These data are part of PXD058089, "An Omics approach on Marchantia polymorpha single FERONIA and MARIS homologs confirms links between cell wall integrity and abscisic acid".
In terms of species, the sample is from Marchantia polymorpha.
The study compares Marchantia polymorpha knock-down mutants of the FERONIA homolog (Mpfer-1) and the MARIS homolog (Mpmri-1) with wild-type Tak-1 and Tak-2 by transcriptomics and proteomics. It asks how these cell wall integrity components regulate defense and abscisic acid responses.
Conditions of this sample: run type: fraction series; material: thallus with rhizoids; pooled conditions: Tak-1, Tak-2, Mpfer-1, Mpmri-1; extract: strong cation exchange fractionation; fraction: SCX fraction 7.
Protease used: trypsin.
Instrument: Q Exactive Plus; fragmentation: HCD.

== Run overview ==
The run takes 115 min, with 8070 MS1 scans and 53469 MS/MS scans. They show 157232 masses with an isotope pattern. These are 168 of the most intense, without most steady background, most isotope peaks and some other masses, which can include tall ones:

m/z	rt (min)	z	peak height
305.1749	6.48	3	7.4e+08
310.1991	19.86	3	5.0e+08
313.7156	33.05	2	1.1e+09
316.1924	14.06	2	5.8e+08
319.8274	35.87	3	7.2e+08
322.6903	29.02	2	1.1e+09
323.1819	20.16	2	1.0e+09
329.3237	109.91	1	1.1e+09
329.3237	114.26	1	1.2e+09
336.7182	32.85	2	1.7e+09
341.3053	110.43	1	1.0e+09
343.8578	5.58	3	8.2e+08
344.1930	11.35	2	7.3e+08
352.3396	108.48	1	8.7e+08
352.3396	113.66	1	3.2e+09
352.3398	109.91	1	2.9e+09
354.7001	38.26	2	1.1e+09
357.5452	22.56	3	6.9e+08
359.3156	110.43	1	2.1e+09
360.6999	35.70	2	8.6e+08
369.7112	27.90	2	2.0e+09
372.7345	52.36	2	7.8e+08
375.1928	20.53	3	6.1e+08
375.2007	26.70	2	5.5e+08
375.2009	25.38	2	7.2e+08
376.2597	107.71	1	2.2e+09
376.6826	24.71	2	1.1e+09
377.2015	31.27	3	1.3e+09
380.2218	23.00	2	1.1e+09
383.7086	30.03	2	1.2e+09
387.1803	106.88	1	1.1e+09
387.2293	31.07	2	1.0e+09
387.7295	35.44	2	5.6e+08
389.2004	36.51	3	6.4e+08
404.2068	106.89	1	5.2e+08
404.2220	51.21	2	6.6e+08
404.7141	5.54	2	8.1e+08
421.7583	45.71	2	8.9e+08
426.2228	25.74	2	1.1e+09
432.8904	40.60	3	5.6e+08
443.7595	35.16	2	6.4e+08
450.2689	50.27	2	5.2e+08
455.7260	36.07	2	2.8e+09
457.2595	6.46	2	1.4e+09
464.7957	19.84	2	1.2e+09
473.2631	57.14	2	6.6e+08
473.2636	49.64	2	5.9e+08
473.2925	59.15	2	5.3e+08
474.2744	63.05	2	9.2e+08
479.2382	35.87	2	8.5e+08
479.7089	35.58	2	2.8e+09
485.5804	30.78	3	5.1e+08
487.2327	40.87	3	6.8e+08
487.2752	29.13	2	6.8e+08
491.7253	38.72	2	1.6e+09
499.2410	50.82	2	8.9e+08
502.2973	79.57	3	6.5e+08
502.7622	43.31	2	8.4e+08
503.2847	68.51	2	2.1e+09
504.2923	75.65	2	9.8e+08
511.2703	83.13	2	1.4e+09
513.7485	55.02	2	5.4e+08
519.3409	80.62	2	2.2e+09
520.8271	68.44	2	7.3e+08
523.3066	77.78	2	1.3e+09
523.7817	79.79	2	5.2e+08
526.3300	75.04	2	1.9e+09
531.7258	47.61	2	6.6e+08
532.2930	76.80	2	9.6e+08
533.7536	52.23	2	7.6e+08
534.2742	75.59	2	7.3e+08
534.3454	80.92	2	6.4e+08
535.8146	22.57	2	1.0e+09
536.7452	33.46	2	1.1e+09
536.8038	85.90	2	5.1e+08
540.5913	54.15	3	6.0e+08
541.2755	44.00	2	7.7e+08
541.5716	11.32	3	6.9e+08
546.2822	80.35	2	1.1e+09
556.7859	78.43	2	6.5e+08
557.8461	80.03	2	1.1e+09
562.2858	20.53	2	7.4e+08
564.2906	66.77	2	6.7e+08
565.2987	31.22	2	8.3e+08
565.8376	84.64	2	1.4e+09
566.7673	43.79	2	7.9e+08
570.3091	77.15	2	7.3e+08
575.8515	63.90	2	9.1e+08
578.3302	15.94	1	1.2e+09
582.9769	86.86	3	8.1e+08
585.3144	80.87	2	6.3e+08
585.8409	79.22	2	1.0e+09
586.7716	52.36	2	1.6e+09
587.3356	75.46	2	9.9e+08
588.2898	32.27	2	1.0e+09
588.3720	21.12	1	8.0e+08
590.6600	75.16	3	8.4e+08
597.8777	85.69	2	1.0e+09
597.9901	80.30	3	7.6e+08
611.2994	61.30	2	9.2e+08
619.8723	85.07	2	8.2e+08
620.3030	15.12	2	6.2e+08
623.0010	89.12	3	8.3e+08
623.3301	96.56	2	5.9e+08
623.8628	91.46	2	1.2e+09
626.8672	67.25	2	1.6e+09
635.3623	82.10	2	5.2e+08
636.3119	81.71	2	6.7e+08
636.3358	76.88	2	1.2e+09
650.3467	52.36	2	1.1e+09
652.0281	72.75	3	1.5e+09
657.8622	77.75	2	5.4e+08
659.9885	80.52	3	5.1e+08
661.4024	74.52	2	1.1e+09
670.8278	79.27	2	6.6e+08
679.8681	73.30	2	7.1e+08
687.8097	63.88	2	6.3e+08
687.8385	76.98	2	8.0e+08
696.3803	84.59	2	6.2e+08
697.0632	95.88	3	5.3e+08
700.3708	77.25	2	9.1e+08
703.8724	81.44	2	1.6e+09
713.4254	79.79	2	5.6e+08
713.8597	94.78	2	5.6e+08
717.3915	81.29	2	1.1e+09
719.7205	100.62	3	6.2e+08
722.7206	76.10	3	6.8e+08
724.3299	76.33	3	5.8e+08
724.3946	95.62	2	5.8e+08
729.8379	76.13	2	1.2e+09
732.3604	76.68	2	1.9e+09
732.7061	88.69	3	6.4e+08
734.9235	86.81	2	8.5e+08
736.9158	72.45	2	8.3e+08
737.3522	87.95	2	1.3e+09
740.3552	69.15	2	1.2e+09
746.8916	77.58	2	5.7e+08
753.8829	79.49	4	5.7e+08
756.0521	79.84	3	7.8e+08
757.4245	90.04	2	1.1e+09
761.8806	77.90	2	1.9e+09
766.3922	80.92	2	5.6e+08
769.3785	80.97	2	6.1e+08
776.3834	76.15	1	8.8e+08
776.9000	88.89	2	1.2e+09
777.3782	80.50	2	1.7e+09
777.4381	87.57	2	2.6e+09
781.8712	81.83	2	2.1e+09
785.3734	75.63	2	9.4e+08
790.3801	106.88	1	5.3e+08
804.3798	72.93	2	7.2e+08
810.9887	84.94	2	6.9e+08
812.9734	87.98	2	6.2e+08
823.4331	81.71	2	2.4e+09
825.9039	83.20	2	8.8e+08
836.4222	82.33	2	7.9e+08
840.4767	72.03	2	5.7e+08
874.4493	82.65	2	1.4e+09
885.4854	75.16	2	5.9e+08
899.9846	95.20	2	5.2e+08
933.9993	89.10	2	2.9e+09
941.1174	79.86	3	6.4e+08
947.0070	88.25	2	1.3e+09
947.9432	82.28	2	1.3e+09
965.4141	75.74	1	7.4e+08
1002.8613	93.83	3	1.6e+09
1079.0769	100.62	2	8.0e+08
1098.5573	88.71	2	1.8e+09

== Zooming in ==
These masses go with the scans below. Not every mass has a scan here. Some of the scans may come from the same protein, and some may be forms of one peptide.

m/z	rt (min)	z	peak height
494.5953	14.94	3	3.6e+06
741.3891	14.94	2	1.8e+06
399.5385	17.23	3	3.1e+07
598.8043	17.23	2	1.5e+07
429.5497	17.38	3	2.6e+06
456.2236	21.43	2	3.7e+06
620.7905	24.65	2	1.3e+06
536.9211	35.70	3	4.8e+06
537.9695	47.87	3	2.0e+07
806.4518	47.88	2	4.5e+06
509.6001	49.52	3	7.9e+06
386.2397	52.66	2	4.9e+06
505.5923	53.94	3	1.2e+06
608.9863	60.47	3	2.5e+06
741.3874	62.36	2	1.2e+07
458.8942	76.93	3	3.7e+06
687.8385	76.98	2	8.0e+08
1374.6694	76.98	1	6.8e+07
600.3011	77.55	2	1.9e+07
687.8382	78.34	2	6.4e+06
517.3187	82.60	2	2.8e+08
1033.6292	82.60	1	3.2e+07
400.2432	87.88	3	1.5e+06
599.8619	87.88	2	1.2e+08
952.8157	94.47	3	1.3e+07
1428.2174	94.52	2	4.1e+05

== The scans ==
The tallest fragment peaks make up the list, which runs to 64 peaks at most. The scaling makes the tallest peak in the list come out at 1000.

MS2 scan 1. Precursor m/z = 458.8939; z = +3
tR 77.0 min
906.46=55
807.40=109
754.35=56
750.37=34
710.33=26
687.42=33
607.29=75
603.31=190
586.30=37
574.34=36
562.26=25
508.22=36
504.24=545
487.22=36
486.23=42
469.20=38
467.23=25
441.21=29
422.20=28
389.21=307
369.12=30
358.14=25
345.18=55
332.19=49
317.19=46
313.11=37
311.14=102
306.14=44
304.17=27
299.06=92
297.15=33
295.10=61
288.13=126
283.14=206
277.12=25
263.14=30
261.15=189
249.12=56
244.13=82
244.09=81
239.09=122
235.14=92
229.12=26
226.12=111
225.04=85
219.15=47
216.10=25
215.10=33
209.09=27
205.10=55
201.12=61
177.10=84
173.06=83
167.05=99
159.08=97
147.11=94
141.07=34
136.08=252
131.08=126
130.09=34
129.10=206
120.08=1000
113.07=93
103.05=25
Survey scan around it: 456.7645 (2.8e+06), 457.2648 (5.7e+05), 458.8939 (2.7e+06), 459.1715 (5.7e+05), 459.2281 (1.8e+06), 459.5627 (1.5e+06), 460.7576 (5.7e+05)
Fragment matches: 147.11 is y1 +K, 261.15 is y2 +N, 131.08 is y2^2, 332.19 is y3 +A, 389.21 is y4 +G, 504.24 is y5 +D, 603.31 is y6 +V, 750.37 is y7 +F, 807.40 is y8 +G, 906.46 is y9 +V, 159.08 is b2 +GT, 306.14 is b3 +F, 469.20 is b4 +Y, 129.10 is y1-H2O, 130.09 is y1-NH3, 244.13 is y2-NH3, 486.23 is y5-H2O, 487.22 is y5-NH3, 141.07 is b2-H2O, 288.13 is b3-H2O, 607.29 is b6-H2O, 754.35 is b7-H2O, 441.21 is a4, 173.06 is DG internal, 177.10 is GF-CO internal, 205.10 is GF internal, 215.10 is VD internal, 235.14 is YV-CO internal, 244.09 is DGA internal, 249.12 is TF internal, 263.14 is YV internal, 283.14 is FY-CO internal, 304.17 is VGF internal, 311.14 is FY internal, 358.14 is DGAN internal, 467.23 is FYVG internal, 120.08 is F immonium, 136.08 is Y immonium
Interpretation: GTFYVGFVDGANK
Confidence: 99%
From: Cupin type-1 domain-containing protein (AXG93_1054s1610, A0A176WNE0)

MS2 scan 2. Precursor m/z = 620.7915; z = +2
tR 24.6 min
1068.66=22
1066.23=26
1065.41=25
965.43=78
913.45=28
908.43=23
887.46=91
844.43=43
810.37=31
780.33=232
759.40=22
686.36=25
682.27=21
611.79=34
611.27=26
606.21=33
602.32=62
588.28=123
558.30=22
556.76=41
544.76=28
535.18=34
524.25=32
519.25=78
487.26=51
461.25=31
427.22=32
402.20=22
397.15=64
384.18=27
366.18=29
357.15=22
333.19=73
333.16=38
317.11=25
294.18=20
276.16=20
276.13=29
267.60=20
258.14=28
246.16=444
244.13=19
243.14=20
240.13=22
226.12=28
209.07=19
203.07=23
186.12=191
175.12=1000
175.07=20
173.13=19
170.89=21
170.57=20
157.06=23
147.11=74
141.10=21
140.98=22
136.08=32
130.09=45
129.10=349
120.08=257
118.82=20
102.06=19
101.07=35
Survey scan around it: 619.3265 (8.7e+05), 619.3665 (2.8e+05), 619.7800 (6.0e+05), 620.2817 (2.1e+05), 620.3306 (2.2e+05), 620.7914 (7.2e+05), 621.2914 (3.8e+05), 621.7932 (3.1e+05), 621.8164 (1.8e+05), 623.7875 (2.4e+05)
Fragment matches: 175.12 is y1 +R, 246.16 is y2 +A, 397.15 is y3 +C(+47.98), 780.33 is y7, 908.43 is y8 +K, 965.43 is y9 +G, 556.76 is y10^2 +F, 276.13 is b3 +GAF, 333.16 is b4 +G, 461.25 is b5 +K, 558.30 is b6 +P, 686.36 is b7 +Q, 844.43 is b9 +GT, 101.07 is a2, 611.79 is parent-H2O^2, 186.12 is GK internal, 226.12 is PQ internal, 333.19 is FGK internal, 384.18 is PQGT internal, 535.18 is PQGTC(+47.98) internal, 606.21 is PQGTC(+47.98)A internal, 120.08 is F immonium
Interpretation: GAFGKPQGTC(+47.98)AR
Confidence: 90%
From: Uncharacterized protein (AXG93_2278s1020, A0A176WGK7)

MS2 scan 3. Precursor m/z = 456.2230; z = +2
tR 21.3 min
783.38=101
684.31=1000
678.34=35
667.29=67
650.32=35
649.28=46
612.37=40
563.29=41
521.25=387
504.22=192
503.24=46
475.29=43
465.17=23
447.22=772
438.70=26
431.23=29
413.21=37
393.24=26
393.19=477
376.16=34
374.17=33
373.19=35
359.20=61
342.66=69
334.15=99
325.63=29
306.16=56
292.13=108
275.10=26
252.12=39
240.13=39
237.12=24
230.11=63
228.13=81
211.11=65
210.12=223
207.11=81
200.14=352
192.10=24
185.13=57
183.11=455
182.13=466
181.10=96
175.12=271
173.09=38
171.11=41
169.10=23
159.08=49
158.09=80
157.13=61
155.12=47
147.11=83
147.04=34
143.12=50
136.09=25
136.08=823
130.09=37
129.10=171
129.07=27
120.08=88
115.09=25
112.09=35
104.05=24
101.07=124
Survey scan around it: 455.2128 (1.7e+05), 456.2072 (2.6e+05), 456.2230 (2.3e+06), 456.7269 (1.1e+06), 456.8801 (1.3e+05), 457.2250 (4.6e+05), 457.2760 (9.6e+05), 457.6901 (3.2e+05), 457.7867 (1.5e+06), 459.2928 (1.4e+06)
Fragment matches: 175.12 is y1 +R, 306.16 is y2 +M, 393.19 is y3 +S, 521.25 is y4 +Q, 684.31 is y5 +Y, 342.66 is y5^2, 783.38 is y6 +V, 228.13 is b2 +QV, 158.09 is y1-NH3, 376.16 is y3-NH3, 503.24 is y4-H2O, 504.22 is y4-NH3, 252.12 is y4-H2O^2, 667.29 is y5-NH3, 334.15 is y5-NH3^2, 210.12 is b2-H2O, 211.11 is b2-NH3, 373.19 is b3-H2O, 374.17 is b3-NH3, 101.07 is a1, 200.14 is a2, 447.22 is parent-H2O^2, 292.13 is YQ internal, 104.05 is M immonium, 112.09 is R-NH3 immonium, 136.08 is Y immonium
Interpretation: QVYQSMR
Confidence: 99%
From: GIY-YIG domain-containing protein (AXG93_1406s1090, A0A176W0C8)

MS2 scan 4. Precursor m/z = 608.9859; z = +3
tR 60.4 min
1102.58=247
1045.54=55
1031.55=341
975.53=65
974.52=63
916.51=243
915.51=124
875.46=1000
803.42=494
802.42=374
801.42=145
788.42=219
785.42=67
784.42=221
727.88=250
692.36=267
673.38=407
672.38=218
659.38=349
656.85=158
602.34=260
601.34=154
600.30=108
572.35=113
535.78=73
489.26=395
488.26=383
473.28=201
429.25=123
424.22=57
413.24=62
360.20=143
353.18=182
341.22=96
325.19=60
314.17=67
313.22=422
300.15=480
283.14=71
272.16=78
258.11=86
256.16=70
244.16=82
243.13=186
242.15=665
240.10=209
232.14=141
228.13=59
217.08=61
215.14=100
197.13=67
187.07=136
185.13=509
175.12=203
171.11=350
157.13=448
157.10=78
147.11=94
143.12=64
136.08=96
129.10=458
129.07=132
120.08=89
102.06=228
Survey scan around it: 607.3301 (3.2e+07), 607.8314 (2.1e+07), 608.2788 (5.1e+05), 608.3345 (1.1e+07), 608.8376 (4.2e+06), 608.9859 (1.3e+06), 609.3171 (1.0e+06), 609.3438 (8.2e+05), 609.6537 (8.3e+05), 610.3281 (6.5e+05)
Fragment matches: 147.11 is y1 +K, 429.25 is y4 +PGQ, 535.78 is y9^2, 600.30 is y10^2 +E, 656.85 is y11^2 +L, 692.36 is y12^2 +A, 727.88 is y13^2 +A, 784.42 is y14^2 +L, 258.11 is b2 +EQ, 129.10 is y1-H2O, 240.10 is b2-H2O, 353.18 is b3-H2O, 424.22 is b4-H2O, 102.06 is a1
Interpretation: EQLAALELQDREPGQK
Confidence: 99%
From: Uncharacterized protein (AXG93_2278s1020, A0A176WGK7)

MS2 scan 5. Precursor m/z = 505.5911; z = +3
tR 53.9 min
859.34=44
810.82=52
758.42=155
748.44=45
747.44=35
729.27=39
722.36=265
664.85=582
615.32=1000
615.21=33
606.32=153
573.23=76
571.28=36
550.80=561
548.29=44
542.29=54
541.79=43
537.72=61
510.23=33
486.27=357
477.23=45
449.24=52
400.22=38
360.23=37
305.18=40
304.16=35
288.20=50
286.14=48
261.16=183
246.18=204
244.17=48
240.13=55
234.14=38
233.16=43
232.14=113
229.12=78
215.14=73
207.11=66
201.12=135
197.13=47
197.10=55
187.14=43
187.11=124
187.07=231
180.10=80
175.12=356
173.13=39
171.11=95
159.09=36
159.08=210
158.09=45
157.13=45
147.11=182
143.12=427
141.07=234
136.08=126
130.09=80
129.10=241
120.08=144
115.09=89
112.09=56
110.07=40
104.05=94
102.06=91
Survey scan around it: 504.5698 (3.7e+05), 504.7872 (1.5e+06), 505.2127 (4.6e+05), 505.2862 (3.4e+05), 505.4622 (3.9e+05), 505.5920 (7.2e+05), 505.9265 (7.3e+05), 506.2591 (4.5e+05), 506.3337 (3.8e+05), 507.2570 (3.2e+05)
Fragment matches: 175.12 is y1 +R, 304.16 is y2 +E, 548.29 is y4 +ML, 758.42 is y6 +PL, 486.27 is y8^2 +GR, 550.80 is y9^2 +E, 615.32 is y10^2 +E, 664.85 is y11^2 +V, 722.36 is y12^2 +D, 187.07 is b2 +AD, 286.14 is b3 +V, 158.09 is y1-NH3, 400.22 is y3-NH3, 541.79 is y9-H2O^2, 159.08 is a2, 201.12 is VE-CO internal, 229.12 is VE internal, 102.06 is E immonium, 104.05 is M immonium, 112.09 is R-NH3 immonium, 542.29 is y9-H2O^2+i
Interpretation: ADVEEGRPLMLER
Confidence: 99%
From: Peptidase metallopeptidase domain-containing protein (AXG93_1440s1160, A0A176W1W9)

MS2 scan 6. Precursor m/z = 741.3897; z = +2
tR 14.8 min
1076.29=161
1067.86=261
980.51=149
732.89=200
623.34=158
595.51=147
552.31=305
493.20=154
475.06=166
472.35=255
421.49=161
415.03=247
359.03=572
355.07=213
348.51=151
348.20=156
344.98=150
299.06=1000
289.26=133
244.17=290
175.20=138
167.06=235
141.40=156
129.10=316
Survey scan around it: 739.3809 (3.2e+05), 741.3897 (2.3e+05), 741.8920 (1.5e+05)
Fragment matches: 244.17 is y2 +PK, 552.31 is y5 +PPN, 623.34 is y6 +A, 980.51 is y11, 129.10 is y1-H2O, 732.89 is parent-NH3^2
Interpretation: KSSQAGGATAAPPNPK
Confidence: 90%
From: Small EDRK-rich factor-like N-terminal domain-containing protein (AXG93_40s1170, A0A176WBN7)

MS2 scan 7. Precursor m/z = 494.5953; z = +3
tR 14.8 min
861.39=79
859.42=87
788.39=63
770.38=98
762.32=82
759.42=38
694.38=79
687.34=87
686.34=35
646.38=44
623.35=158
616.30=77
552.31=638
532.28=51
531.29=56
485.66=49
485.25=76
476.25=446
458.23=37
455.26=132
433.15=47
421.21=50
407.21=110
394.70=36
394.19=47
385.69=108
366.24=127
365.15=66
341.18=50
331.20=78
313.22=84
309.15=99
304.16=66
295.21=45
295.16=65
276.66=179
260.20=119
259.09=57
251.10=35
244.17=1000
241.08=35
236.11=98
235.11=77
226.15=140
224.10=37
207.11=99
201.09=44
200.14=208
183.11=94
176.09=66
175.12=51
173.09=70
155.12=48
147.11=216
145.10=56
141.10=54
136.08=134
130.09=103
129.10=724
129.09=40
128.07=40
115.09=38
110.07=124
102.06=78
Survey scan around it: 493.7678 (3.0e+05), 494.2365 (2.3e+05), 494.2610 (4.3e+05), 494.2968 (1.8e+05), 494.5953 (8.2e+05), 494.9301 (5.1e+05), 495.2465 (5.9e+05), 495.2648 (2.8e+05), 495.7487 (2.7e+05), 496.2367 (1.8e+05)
The same neutral mass as scan 6, in a different charge state and at about the same time. Shared peaks include scan 6's y2, y5 and y6.
Fragment matches: 147.11 is y1 +K, 244.17 is y2 +P, 455.26 is y4 +PN, 552.31 is y5 +P, 276.66 is y5^2, 623.35 is y6 +A, 694.38 is y7 +A, 616.30 is b7, 687.34 is b8 +A, 788.39 is b9 +T, 394.70 is b9^2, 859.42 is b10 +A, 129.10 is y1-H2O, 130.09 is y1-NH3, 226.15 is y2-H2O, 341.18 is y3-NH3, 207.11 is b4-H2O^2, 770.38 is b9-H2O, 385.69 is b9-H2O^2, 421.21 is b10-H2O^2, 145.10 is AT-CO internal, 173.09 is AT internal, 309.15 is PPN internal
Interpretation: KSSQAGGATAAPPNPK
Confidence: 99%
From: Small EDRK-rich factor-like N-terminal domain-containing protein (AXG93_40s1170, A0A176WBN7)

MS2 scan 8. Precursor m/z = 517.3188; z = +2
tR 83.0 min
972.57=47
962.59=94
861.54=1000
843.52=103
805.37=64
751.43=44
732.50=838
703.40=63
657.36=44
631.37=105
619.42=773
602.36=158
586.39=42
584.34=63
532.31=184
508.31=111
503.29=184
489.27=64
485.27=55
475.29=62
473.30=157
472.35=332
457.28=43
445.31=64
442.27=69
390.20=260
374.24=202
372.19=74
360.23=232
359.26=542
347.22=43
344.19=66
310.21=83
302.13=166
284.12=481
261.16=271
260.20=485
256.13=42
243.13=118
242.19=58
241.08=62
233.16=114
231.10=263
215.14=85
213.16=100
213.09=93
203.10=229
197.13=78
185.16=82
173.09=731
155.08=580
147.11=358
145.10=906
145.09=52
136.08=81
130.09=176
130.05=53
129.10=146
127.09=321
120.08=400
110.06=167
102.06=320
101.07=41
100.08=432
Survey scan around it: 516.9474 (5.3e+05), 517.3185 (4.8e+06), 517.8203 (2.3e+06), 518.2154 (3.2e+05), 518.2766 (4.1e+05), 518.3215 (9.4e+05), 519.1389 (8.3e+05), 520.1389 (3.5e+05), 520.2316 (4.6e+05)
Fragment matches: 147.11 is y1 +K, 260.20 is y2 +L, 359.26 is y3 +V, 472.35 is y4 +I, 619.42 is y5 +F, 310.21 is y5^2, 732.50 is y6 +L, 861.54 is y7 +E, 962.59 is y8 +T, 173.09 is b2 +AT, 302.13 is b3 +E, 129.10 is y1-H2O, 130.09 is y1-NH3, 242.19 is y2-H2O, 155.08 is b2-H2O, 284.12 is b3-H2O, 657.36 is b6-H2O, 145.10 is a2, 508.31 is parent-H2O^2, 185.16 is IV-CO internal, 203.10 is TE-CO internal, 213.09 is TE-H2O internal, 213.16 is IV internal, 215.14 is EL-CO internal, 231.10 is TE internal, 233.16 is LF-CO internal, 243.13 is EL internal, 261.16 is LF internal, 360.23 is FIV internal, 372.19 is ELF-H2O internal, 374.24 is LFI internal, 390.20 is ELF internal, 503.29 is ELFI internal, 102.06 is E immonium, 120.08 is F immonium
Interpretation: ATELFIVLK
Confidence: 99%
From: Cupin type-1 domain-containing protein (AXG93_1054s1610, A0A176WNE0)

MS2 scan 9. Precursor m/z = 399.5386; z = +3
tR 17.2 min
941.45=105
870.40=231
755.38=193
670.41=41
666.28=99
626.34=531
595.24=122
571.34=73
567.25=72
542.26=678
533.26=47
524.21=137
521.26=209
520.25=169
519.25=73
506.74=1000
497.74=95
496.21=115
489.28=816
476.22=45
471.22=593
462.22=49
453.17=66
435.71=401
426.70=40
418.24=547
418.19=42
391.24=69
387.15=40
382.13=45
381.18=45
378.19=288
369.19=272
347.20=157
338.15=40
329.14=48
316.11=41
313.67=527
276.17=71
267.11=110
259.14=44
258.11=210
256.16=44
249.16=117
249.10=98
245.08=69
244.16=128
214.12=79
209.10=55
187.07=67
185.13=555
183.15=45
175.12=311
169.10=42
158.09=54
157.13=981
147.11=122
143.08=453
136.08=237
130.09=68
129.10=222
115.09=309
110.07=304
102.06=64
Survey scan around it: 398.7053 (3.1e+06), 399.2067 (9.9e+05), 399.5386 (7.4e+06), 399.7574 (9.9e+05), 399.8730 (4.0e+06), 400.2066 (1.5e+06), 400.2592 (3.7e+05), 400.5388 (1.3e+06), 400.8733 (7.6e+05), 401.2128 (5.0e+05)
Fragment matches: 175.12 is y1 +R, 276.17 is y2 +T, 347.20 is y3 +A, 418.24 is y4 +A, 489.28 is y5 +A, 626.34 is y6 +H, 313.67 is y6^2, 755.38 is y7 +E, 378.19 is y7^2, 870.40 is y8 +D, 435.71 is y8^2, 941.45 is y9 +A, 471.22 is y9^2, 506.74 is y10^2 +A, 542.26 is y11^2 +A, 185.13 is b2 +LA, 256.16 is b3 +A, 158.09 is y1-NH3, 259.14 is y2-NH3, 369.19 is y7-H2O^2, 426.70 is y8-H2O^2, 462.22 is y9-H2O^2, 497.74 is y10-H2O^2, 533.26 is y11-H2O^2, 381.18 is b8-H2O^2, 157.13 is a2, 115.09 is AA-CO internal, 143.08 is AA internal, 187.07 is AD internal, 209.10 is HA internal, 214.12 is AAA internal, 245.08 is DE internal, 249.10 is EH-H2O internal, 258.11 is AAD internal, 267.11 is EH internal, 316.11 is ADE internal, 329.14 is AAAD internal, 338.15 is EHA internal, 382.13 is DEH internal, 387.15 is AADE internal, 453.17 is ADEH internal, 102.06 is E immonium, 110.07 is H immonium
Interpretation: LAAADEHAAATR
Confidence: 99%
From: GIY-YIG domain-containing protein (AXG93_1406s1090, A0A176W0C8)

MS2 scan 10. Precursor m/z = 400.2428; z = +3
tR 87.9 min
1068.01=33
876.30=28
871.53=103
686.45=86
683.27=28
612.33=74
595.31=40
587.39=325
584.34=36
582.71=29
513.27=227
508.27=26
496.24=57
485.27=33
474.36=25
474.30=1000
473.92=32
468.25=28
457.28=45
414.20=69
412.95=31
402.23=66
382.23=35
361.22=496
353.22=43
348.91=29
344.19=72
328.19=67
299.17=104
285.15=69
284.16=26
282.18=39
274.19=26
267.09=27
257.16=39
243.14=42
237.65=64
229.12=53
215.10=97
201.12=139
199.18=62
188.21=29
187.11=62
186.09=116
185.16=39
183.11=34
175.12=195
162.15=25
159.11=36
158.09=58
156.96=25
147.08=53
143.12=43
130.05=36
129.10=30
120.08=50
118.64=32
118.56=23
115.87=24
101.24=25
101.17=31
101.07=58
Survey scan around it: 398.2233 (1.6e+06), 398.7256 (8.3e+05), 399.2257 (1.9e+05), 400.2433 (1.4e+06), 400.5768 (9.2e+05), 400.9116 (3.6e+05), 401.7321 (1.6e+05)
Fragment matches: 175.12 is y1 +R, 274.19 is y2 +V, 361.22 is y3 +S, 474.30 is y4 +L, 237.65 is y4^2, 587.39 is y5 +L, 686.45 is y6 +V, 871.53 is y8 +GQ, 215.10 is b2 +VD, 328.19 is b3 +I, 513.27 is b5 +GQ, 612.33 is b6 +V, 158.09 is y1-NH3, 257.16 is y2-NH3, 344.19 is y3-NH3, 457.28 is y4-NH3, 496.24 is b5-NH3, 595.31 is b6-NH3, 187.11 is a2, 485.27 is a5, 584.34 is a6, 183.11 is LS-H2O internal, 186.09 is GQ internal, 201.12 is LS internal, 229.12 is DI internal, 285.15 is GQV internal, 299.17 is IGQ internal, 414.20 is DIGQ internal, 101.07 is Q immonium
Interpretation: VDIGQVLLSVR
Confidence: 99%
From: Uncharacterized protein (AXG93_2278s1020, A0A176WGK7)

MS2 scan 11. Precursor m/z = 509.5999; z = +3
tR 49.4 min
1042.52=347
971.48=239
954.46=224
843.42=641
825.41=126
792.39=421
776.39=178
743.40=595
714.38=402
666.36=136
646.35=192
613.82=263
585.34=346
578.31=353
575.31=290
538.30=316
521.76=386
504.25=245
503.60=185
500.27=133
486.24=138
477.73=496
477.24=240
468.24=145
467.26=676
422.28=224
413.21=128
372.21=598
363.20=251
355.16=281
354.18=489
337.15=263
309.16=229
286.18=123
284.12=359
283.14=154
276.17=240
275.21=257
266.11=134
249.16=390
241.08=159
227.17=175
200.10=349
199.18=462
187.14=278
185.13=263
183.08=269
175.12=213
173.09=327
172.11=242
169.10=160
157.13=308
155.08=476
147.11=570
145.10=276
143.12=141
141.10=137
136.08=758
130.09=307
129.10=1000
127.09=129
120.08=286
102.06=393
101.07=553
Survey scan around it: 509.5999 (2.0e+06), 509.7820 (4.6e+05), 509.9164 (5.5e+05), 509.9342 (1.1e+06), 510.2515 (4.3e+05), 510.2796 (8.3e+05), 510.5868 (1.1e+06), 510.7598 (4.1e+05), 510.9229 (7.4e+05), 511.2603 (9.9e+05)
Fragment matches: 147.11 is y1 +K, 275.21 is y2 +K, 422.28 is y3 +F, 585.34 is y4 +Y, 714.38 is y5 +E, 843.42 is y6 +E, 971.48 is y7 +Q, 486.24 is y7^2, 1042.52 is y8 +A, 521.76 is y8^2, 578.31 is y9^2 +L, 613.82 is y10^2 +A, 200.10 is b2 +QA, 129.10 is y1-H2O, 130.09 is y1-NH3, 825.41 is y6-H2O, 413.21 is y6-H2O^2, 954.46 is y7-NH3, 477.24 is y7-H2O^2, 477.73 is y7-NH3^2, 183.08 is b2-NH3, 283.14 is b3-H2O, 284.12 is b3-NH3, 354.18 is b4-H2O, 355.16 is b4-NH3, 467.26 is b5-H2O, 468.24 is b5-NH3, 538.30 is b6-H2O, 666.36 is b7-H2O, 101.07 is a1, 172.11 is a2, 503.60 is parent-H2O^3, 145.10 is AT-CO internal, 155.08 is AT-H2O internal, 157.13 is AL-CO internal, 173.09 is AT internal, 185.13 is AL internal, 276.17 is FK internal, 286.18 is TAL internal, 102.06 is E immonium, 120.08 is F immonium, 136.08 is Y immonium
Interpretation: QATALAQEEYFKK
Confidence: 99%
From: GIY-YIG domain-containing protein (AXG93_1406s1090, A0A176W0C8)

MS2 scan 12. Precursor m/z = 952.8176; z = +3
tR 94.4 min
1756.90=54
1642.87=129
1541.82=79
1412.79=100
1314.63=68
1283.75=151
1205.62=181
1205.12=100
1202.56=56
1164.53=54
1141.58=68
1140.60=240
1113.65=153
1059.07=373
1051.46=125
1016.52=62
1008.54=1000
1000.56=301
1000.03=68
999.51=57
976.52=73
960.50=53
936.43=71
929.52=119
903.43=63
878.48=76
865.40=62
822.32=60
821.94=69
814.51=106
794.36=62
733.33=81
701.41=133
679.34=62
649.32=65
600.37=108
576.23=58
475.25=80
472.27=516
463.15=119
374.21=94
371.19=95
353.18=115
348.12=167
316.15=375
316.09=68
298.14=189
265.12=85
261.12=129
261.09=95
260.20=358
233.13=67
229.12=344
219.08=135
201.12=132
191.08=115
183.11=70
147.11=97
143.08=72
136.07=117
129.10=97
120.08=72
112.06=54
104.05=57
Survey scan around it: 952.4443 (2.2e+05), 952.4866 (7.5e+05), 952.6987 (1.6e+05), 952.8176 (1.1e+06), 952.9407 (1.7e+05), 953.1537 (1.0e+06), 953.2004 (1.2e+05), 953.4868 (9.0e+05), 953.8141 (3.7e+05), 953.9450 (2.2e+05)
Fragment matches: 147.11 is y1 +K, 260.20 is y2 +I, 472.27 is y4 +PD, 600.37 is y5 +K, 701.41 is y6 +T, 814.51 is y7 +I, 929.52 is y8 +D, 1000.56 is y9 +A, 1113.65 is y10 +I, 1283.75 is y12 +GL, 1412.79 is y13 +E, 1541.82 is y14 +E, 1642.87 is y15 +T, 821.94 is y15^2, 878.48 is y16^2 +L, 1008.54 is y18^2 +PY, 1059.07 is y19^2 +T, 1140.60 is y20^2 +Y, 1205.12 is y21^2 +E, 229.12 is b2 +LD, 316.15 is b3 +S, 576.23 is b5 +ME, 129.10 is y1-H2O, 1000.03 is y18-NH3^2, 298.14 is b3-H2O, 822.32 is b7-H2O, 201.12 is a2, 191.08 is SM-CO internal, 219.08 is SM internal, 233.13 is PY-CO internal, 261.09 is ME internal, 261.12 is PY internal, 265.12 is YT internal, 348.12 is SME internal, 374.21 is PYL internal, 463.15 is DSME internal, 475.25 is TPYL internal, 733.33 is PYLTEE internal, 104.05 is M immonium, 136.07 is Y immonium, 1205.62 is y21^2+i
Interpretation: LDSMEYTPYLTEEGLIADITKPDIK via the M+1 peak
Confidence: 99%
From: GIY-YIG domain-containing protein (AXG93_1406s1090, A0A176W0C8)

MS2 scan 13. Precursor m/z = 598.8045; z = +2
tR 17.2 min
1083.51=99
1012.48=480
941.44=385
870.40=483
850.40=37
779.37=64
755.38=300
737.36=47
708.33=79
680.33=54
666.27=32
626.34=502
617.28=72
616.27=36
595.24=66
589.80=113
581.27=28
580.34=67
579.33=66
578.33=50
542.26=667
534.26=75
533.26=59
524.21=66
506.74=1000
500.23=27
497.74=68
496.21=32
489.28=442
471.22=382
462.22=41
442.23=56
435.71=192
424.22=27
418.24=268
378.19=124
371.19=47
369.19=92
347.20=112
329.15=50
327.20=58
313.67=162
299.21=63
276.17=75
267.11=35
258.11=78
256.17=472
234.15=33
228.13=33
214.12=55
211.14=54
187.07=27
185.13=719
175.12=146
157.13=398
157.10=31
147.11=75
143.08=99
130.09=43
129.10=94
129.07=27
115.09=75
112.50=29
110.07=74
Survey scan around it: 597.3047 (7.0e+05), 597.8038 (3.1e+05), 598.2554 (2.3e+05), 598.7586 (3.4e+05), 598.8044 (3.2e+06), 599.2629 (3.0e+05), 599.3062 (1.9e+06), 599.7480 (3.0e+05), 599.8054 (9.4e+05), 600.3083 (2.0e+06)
Same neutral mass as scan 9, at another charge and at about the same time. Shared peaks include scan 9's y7, y7^2, y8, y8^2, y9, y9^2, y10^2 and y11^2.
Fragment matches: 175.12 is y1 +R, 276.17 is y2 +T, 347.20 is y3 +A, 418.24 is y4 +A, 489.28 is y5 +A, 626.34 is y6 +H, 313.67 is y6^2, 755.38 is y7 +E, 378.19 is y7^2, 870.40 is y8 +D, 435.71 is y8^2, 941.44 is y9 +A, 471.22 is y9^2, 1012.48 is y10 +A, 506.74 is y10^2, 1083.51 is y11 +A, 542.26 is y11^2, 185.13 is b2 +LA, 256.17 is b3 +A, 327.20 is b4 +A, 442.23 is b5 +D, 708.33 is b7 +EH, 779.37 is b8 +A, 850.40 is b9 +A, 369.19 is y7-H2O^2, 462.22 is y9-H2O^2, 497.74 is y10-H2O^2, 533.26 is y11-H2O^2, 424.22 is b5-H2O, 157.13 is a2, 299.21 is a4, 680.33 is a7, 589.80 is parent-H2O^2, 115.09 is AA-CO internal, 143.08 is AA internal, 187.07 is AD internal, 214.12 is AAA internal, 258.11 is AAD internal, 267.11 is EH internal, 329.15 is AAAD internal, 110.07 is H immonium
Interpretation: LAAADEHAAATR
Confidence: 99%
From: GIY-YIG domain-containing protein (AXG93_1406s1090, A0A176W0C8)

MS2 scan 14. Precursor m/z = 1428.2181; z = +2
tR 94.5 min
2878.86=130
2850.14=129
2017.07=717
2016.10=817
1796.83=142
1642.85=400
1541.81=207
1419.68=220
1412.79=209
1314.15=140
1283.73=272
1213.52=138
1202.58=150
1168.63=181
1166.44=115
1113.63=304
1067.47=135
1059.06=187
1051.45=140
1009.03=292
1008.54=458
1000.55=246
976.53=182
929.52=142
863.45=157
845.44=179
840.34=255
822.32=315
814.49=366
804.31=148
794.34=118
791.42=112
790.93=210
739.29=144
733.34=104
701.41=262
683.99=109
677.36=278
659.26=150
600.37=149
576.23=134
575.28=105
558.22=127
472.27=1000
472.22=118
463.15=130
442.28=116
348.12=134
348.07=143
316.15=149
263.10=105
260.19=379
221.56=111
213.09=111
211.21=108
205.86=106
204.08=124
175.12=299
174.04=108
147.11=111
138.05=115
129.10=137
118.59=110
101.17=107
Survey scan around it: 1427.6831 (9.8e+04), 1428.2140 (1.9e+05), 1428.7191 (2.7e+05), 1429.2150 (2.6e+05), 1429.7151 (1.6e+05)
Fragment matches: 147.11 is y1 +K, 260.19 is y2 +I, 472.27 is y4 +PD, 600.37 is y5 +K, 701.41 is y6 +T, 814.49 is y7 +I, 929.52 is y8 +D, 1000.55 is y9 +A, 1113.63 is y10 +I, 1283.73 is y12 +GL, 1412.79 is y13 +E, 1541.81 is y14 +E, 1642.85 is y15 +T, 2016.10 is y18 +PYL, 1008.54 is y18^2, 1059.06 is y19^2 +T, 1314.15 is y23^2, 316.15 is b3 +LDS, 576.23 is b5 +ME, 739.29 is b6 +Y, 840.34 is b7 +T, 1213.52 is b10 +PYL, 129.10 is y1-H2O, 558.22 is b5-H2O, 822.32 is b7-H2O, 1419.68 is parent-NH3^2, 213.09 is PD internal, 348.12 is SME internal, 463.15 is DSME internal
Interpretation: LDSMEYTPYLTEEGLIADITKPDIK
Confidence: 99%
From: GIY-YIG domain-containing protein (AXG93_1406s1090, A0A176W0C8)

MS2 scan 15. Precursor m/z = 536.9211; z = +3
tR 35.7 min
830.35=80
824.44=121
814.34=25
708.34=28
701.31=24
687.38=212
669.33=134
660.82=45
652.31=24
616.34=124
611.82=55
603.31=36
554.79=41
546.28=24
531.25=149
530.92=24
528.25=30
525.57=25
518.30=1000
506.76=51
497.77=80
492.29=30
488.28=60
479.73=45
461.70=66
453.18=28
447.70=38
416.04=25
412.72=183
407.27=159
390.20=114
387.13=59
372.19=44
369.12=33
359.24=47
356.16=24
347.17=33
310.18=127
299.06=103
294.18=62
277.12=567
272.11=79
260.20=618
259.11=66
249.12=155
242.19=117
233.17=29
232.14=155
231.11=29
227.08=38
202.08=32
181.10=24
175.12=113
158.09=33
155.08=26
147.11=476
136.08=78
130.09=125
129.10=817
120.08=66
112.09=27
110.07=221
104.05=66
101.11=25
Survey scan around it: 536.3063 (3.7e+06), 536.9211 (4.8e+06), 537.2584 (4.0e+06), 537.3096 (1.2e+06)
Fragment matches: 175.12 is y1 +R, 359.24 is y3 +AL, 488.28 is y4 +E, 616.34 is y5 +Q, 687.38 is y6 +A, 824.44 is y7 +H, 412.72 is y7^2, 497.77 is y9^2 +GI, 554.79 is y10^2 +N, 611.82 is y11^2 +N, 669.33 is y12^2 +D, 272.11 is b2 +C(+39.99)K, 387.13 is b3 +D, 461.70 is b8^2, 158.09 is y1-NH3, 546.28 is y10-NH3^2, 603.31 is y11-NH3^2, 660.82 is y12-NH3^2, 369.12 is b3-H2O, 453.18 is b8-NH3^2, 530.92 is parent-H2O^3, 531.25 is parent-NH3^3, 101.11 is K immonium, 110.07 is H immonium, 112.09 is R-NH3 immonium
Interpretation: C(+39.99)KDNNGIHAQEALR
Confidence: 75%
Could also be: another sequence or form (confidence 25%)
From: Uncharacterized protein (AXG93_2278s1020, A0A176WGK7), if the peptide is right

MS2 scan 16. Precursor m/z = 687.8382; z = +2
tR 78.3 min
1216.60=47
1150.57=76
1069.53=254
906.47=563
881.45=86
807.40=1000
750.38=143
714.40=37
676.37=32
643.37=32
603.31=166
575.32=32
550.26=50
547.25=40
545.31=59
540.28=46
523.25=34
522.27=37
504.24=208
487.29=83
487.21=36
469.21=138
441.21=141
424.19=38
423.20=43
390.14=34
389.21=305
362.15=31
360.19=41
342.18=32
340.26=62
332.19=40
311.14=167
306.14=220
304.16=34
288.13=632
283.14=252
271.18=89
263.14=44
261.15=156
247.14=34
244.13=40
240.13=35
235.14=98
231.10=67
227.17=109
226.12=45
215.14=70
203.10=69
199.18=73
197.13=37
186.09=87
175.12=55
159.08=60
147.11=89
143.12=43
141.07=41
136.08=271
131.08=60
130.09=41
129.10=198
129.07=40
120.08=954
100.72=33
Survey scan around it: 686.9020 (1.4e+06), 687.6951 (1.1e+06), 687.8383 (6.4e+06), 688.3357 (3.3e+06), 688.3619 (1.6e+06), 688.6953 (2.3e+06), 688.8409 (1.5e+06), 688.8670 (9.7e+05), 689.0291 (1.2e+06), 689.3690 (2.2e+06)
Same neutral mass as scan 1, at another charge. The peaks in common include that scan's y2, y3, y4, y5, y6, y7, y8 and y9.
Fragment matches: 147.11 is y1 +K, 261.15 is y2 +N, 332.19 is y3 +A, 389.21 is y4 +G, 504.24 is y5 +D, 603.31 is y6 +V, 750.38 is y7 +F, 807.40 is y8 +G, 906.47 is y9 +V, 1069.53 is y10 +Y, 1216.60 is y11 +F, 159.08 is b2 +GT, 306.14 is b3 +F, 469.21 is b4 +Y, 129.10 is y1-H2O, 130.09 is y1-NH3, 244.13 is y2-NH3, 487.21 is y5-NH3, 141.07 is b2-H2O, 288.13 is b3-H2O, 550.26 is b5-H2O, 131.08 is a2, 441.21 is a4, 129.07 is GA internal, 186.09 is AN internal, 235.14 is YV-CO internal, 247.14 is FV internal, 263.14 is YV internal, 283.14 is FY-CO internal, 304.16 is VGF internal, 311.14 is FY internal, 120.08 is F immonium, 136.08 is Y immonium
Interpretation: GTFYVGFVDGANK
Confidence: 99%
From: Cupin type-1 domain-containing protein (AXG93_1054s1610, A0A176WNE0)

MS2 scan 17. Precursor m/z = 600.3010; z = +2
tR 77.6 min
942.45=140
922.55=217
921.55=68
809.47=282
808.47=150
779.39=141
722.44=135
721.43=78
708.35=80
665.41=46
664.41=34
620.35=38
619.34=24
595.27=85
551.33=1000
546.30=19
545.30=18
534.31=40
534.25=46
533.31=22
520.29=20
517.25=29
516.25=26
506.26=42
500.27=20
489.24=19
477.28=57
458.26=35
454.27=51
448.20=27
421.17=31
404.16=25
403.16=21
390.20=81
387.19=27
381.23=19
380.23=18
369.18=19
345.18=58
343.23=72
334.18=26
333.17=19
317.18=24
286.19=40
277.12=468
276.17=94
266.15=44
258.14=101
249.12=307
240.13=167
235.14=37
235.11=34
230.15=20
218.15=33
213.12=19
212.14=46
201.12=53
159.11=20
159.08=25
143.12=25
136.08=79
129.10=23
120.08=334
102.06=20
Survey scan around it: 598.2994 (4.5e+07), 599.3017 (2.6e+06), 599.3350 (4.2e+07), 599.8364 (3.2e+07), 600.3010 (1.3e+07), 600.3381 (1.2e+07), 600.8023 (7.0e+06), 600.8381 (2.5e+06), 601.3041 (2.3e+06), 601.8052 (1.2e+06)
Fragment matches: 218.15 is y2 +AK, 333.17 is y3 +D, 448.20 is y4 +D, 595.27 is y5 +F, 708.35 is y6 +I, 779.39 is y7 +A, 390.20 is y7^2, 942.45 is y8 +Y, 159.08 is b2 +AS, 258.14 is b3 +V, 129.10 is y1-H2O, 201.12 is y2-NH3, 240.13 is b3-H2O, 230.15 is a3, 334.18 is VYA internal, 120.08 is F immonium, 136.08 is Y immonium
Interpretation: ASVYAIFDDAK
Confidence: 99%
From: GIY-YIG domain-containing protein (AXG93_1406s1090, A0A176W0C8)

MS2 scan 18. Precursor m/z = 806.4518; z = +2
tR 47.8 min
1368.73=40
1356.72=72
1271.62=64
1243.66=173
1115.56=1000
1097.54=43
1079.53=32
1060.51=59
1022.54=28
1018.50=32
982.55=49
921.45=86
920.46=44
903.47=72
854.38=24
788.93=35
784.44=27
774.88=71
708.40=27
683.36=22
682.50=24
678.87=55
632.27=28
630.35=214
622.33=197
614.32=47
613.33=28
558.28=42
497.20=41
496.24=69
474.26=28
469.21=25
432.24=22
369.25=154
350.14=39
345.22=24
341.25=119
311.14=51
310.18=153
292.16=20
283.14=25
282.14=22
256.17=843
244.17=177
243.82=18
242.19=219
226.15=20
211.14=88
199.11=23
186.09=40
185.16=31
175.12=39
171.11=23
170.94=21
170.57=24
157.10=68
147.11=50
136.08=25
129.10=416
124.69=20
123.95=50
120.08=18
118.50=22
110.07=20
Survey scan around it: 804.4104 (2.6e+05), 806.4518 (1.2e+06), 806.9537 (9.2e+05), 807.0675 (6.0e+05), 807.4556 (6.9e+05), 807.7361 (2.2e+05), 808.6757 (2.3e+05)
Fragment matches: 147.11 is y1 +K, 244.17 is y2 +P, 345.22 is y3 +T, 432.24 is y4 +S, 630.35 is y6 +PT, 903.47 is y9 +SSV, 1018.50 is y10 +D, 1115.56 is y11 +P, 558.28 is y11^2, 1243.66 is y12 +K, 622.33 is y12^2, 1356.72 is y13 +I, 678.87 is y13^2, 157.10 is b2 +GV, 256.17 is b3 +V, 369.25 is b4 +I, 982.55 is b10, 1368.73 is b14, 226.15 is y2-H2O, 1097.54 is y11-H2O, 129.10 is a2, 341.25 is a4, 171.11 is PT-CO internal, 199.11 is PT internal, 242.19 is IK internal
Interpretation: GVVIKPDSSVPTSTPK
Confidence: 99%
From: GIY-YIG domain-containing protein (AXG93_1406s1090, A0A176W0C8)

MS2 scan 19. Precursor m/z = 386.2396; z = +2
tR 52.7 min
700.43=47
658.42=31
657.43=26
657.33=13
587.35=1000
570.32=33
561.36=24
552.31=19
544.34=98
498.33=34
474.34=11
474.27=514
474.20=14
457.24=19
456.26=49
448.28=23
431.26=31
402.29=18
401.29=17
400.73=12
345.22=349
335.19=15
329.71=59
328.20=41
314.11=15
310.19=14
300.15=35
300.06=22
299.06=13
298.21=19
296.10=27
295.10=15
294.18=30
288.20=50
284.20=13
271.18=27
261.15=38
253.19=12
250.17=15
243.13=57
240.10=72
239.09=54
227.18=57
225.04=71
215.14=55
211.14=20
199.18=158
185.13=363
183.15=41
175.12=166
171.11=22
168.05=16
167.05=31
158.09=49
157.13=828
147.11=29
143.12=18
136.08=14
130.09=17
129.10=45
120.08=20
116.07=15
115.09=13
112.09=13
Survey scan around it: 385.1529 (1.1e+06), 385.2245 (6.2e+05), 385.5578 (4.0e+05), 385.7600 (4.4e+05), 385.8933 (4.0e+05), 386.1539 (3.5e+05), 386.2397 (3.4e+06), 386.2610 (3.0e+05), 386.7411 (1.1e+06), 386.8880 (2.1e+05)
Fragment matches: 175.12 is y1 +R, 288.20 is y2 +I, 345.22 is y3 +G, 474.27 is y4 +E, 587.35 is y5 +L, 294.18 is y5^2, 700.43 is y6 +L, 185.13 is b2 +AL, 298.21 is b3 +L, 158.09 is y1-NH3, 271.18 is y2-NH3, 328.20 is y3-NH3, 456.26 is y4-H2O, 570.32 is y5-NH3, 157.13 is a2, 143.12 is GI-CO internal, 171.11 is GI internal, 199.18 is LL-CO internal, 215.14 is LE-CO internal, 227.18 is LL internal, 243.13 is LE internal, 300.15 is LEG internal, 112.09 is R-NH3 immonium
Interpretation: ALLEGIR
Confidence: 65%
Could also be: ALLEGLR (confidence 35%)
From: GIY-YIG domain-containing protein (AXG93_1406s1090, A0A176W0C8)

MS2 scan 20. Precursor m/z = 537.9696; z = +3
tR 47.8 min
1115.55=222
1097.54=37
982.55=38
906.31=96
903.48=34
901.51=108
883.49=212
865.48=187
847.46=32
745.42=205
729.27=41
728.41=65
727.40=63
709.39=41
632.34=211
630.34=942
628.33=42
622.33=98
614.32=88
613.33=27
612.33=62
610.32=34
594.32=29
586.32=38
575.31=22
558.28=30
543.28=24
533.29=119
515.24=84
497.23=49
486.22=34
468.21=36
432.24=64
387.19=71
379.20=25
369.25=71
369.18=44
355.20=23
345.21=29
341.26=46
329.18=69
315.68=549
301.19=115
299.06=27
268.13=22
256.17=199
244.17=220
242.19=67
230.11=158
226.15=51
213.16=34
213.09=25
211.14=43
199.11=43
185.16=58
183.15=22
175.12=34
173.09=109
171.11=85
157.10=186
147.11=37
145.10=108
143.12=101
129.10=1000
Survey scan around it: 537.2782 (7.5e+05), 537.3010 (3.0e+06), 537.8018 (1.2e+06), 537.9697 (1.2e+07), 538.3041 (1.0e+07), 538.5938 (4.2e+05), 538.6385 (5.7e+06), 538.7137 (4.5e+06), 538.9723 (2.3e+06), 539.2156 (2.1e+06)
Same neutral mass as scan 18, at another charge and at about the same time. Shared peaks include scan 18's y2, y3, y4, y6, y9, y11, y11^2 and y12^2.
Fragment matches: 147.11 is y1 +K, 244.17 is y2 +P, 345.21 is y3 +T, 432.24 is y4 +S, 533.29 is y5 +T, 630.34 is y6 +P, 315.68 is y6^2, 903.48 is y9 +SSV, 1115.55 is y11 +PD, 558.28 is y11^2, 622.33 is y12^2 +K, 728.41 is y14^2 +VI, 157.10 is b2 +GV, 256.17 is b3 +V, 369.25 is b4 +I, 883.49 is b9, 982.55 is b10 +V, 226.15 is y2-H2O, 612.33 is y6-H2O, 1097.54 is y11-H2O, 865.48 is b9-H2O, 129.10 is a2, 341.26 is a4, 171.11 is PT-CO internal, 185.16 is VI-CO internal, 199.11 is PT internal, 213.09 is PD internal, 213.16 is VI internal, 242.19 is IK internal, 387.19 is PTST internal, 486.22 is PDSSV internal
Interpretation: GVVIKPDSSVPTSTPK
Confidence: 99%
From: GIY-YIG domain-containing protein (AXG93_1406s1090, A0A176W0C8)
Looks chimeric with: TAGVIGSEALR, 2+, precursor 537.30. Ions: 173.09 is b2, 175.12 is y1, 230.11 is b3, 329.18 is b4, 575.31 is y5, 586.32 is b7, 632.34 is y6, 745.42 is y7, 901.51 is y9

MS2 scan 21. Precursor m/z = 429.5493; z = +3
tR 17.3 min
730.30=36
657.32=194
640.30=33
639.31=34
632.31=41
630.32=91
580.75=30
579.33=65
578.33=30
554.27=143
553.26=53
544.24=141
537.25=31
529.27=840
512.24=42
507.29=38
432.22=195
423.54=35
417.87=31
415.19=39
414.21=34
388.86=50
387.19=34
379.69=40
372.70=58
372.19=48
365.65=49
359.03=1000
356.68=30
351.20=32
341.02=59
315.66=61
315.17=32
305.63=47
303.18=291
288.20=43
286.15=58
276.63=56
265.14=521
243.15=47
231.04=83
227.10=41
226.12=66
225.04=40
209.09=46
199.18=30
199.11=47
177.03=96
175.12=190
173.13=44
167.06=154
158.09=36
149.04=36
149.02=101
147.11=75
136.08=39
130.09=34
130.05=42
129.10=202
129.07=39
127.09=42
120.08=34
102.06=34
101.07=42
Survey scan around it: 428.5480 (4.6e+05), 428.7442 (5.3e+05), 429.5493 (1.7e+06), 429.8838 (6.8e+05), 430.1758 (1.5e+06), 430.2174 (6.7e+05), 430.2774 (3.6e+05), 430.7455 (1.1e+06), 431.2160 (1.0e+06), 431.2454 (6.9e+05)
Fragment matches: 175.12 is y1 +R, 303.18 is y2 +Q, 432.22 is y3 +E, 529.27 is y4 +P, 265.14 is y4^2, 630.32 is y5 +T, 315.66 is y5^2, 243.15 is b2 +NK, 372.19 is b3 +E, 544.24 is b5 +DG, 657.32 is b6 +L, 379.69 is b7^2 +T, 158.09 is y1-NH3, 286.15 is y2-NH3, 414.21 is y3-H2O, 512.24 is y4-NH3, 226.12 is b2-NH3, 639.31 is b6-H2O, 640.30 is b6-NH3, 423.54 is parent-H2O^3, 199.11 is TP internal, 209.09 is PE-H2O internal, 227.10 is PE internal, 387.19 is DGLT internal, 101.07 is Q immonium, 102.06 is E immonium
Interpretation: NKEDGLTPEQR
Confidence: 98%
From: Small EDRK-rich factor-like N-terminal domain-containing protein (AXG93_40s1170, A0A176WBN7)

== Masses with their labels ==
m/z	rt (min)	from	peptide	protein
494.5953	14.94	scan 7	KSSQAGGATAAPPNPK	Small EDRK-rich factor-like N-terminal domain-containing protein (A0A176WBN7)
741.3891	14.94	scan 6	KSSQAGGATAAPPNPK	Small EDRK-rich factor-like N-terminal domain-containing protein (A0A176WBN7)
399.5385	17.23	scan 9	LAAADEHAAATR	GIY-YIG domain-containing protein (A0A176W0C8)
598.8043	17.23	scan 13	LAAADEHAAATR	GIY-YIG domain-containing protein (A0A176W0C8)
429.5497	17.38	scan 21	NKEDGLTPEQR	Small EDRK-rich factor-like N-terminal domain-containing protein (A0A176WBN7)
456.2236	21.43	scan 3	QVYQSMR	GIY-YIG domain-containing protein (A0A176W0C8)
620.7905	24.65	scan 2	GAFGKPQGTC(+47.98)AR	Uncharacterized protein (A0A176WGK7)
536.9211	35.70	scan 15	C(+39.99)KDNNGIHAQEALR (uncertain)	Uncharacterized protein (A0A176WGK7), if the peptide is right
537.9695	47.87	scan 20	GVVIKPDSSVPTSTPK	GIY-YIG domain-containing protein (A0A176W0C8)
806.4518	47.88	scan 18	GVVIKPDSSVPTSTPK	GIY-YIG domain-containing protein (A0A176W0C8)
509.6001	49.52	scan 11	QATALAQEEYFKK	GIY-YIG domain-containing protein (A0A176W0C8)
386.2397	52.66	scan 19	ALLEGIR (I or L uncertain)	GIY-YIG domain-containing protein (A0A176W0C8)
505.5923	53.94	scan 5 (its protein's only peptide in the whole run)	ADVEEGRPLMLER	Peptidase metallopeptidase domain-containing protein (A0A176W1W9) (rests on one peptide)
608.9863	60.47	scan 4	EQLAALELQDREPGQK	Uncharacterized protein (A0A176WGK7)
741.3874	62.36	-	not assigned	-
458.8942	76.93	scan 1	GTFYVGFVDGANK	Cupin type-1 domain-containing protein (A0A176WNE0)
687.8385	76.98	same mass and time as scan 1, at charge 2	GTFYVGFVDGANK	Cupin type-1 domain-containing protein (A0A176WNE0)
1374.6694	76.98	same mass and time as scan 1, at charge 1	GTFYVGFVDGANK	Cupin type-1 domain-containing protein (A0A176WNE0)
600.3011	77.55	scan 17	ASVYAIFDDAK	GIY-YIG domain-containing protein (A0A176W0C8)
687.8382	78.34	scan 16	GTFYVGFVDGANK	Cupin type-1 domain-containing protein (A0A176WNE0)
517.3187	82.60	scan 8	ATELFIVLK	Cupin type-1 domain-containing protein (A0A176WNE0)
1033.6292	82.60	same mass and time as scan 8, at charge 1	ATELFIVLK	Cupin type-1 domain-containing protein (A0A176WNE0)
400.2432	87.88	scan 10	VDIGQVLLSVR	Uncharacterized protein (A0A176WGK7)
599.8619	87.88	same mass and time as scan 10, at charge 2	VDIGQVLLSVR	Uncharacterized protein (A0A176WGK7)
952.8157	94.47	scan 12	LDSMEYTPYLTEEGLIADITKPDIK via the M+1 peak	GIY-YIG domain-containing protein (A0A176W0C8)
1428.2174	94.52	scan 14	LDSMEYTPYLTEEGLIADITKPDIK	GIY-YIG domain-containing protein (A0A176W0C8)

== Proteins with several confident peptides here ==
- Scans 1, 8 and 16: 2 peptides of Cupin type-1 domain-containing protein (AXG93_1054s1610, A0A176WNE0). These scans cover residues 250-271 of its 352 residues.
- Scans 2, 4 and 10: 3 peptides of Uncharacterized protein (AXG93_2278s1020, A0A176WGK7). These scans cover residues 99-114 and 481-503 of its 587 residues. Scan 15 may belong here too.
- Scans 3, 9, 11, 12, 13, 14, 17, 18, 19 and 20: 7 peptides of GIY-YIG domain-containing protein (AXG93_1406s1090, A0A176W0C8). These scans cover residues 97-121, 138-173, 183-189, 213-219 and 313-328 of its 338 residues.
- Scans 6, 7 and 21: 2 peptides of Small EDRK-rich factor-like N-terminal domain-containing protein (AXG93_40s1170, A0A176WBN7). These scans cover residues 197-207 and 222-237 of its 241 residues.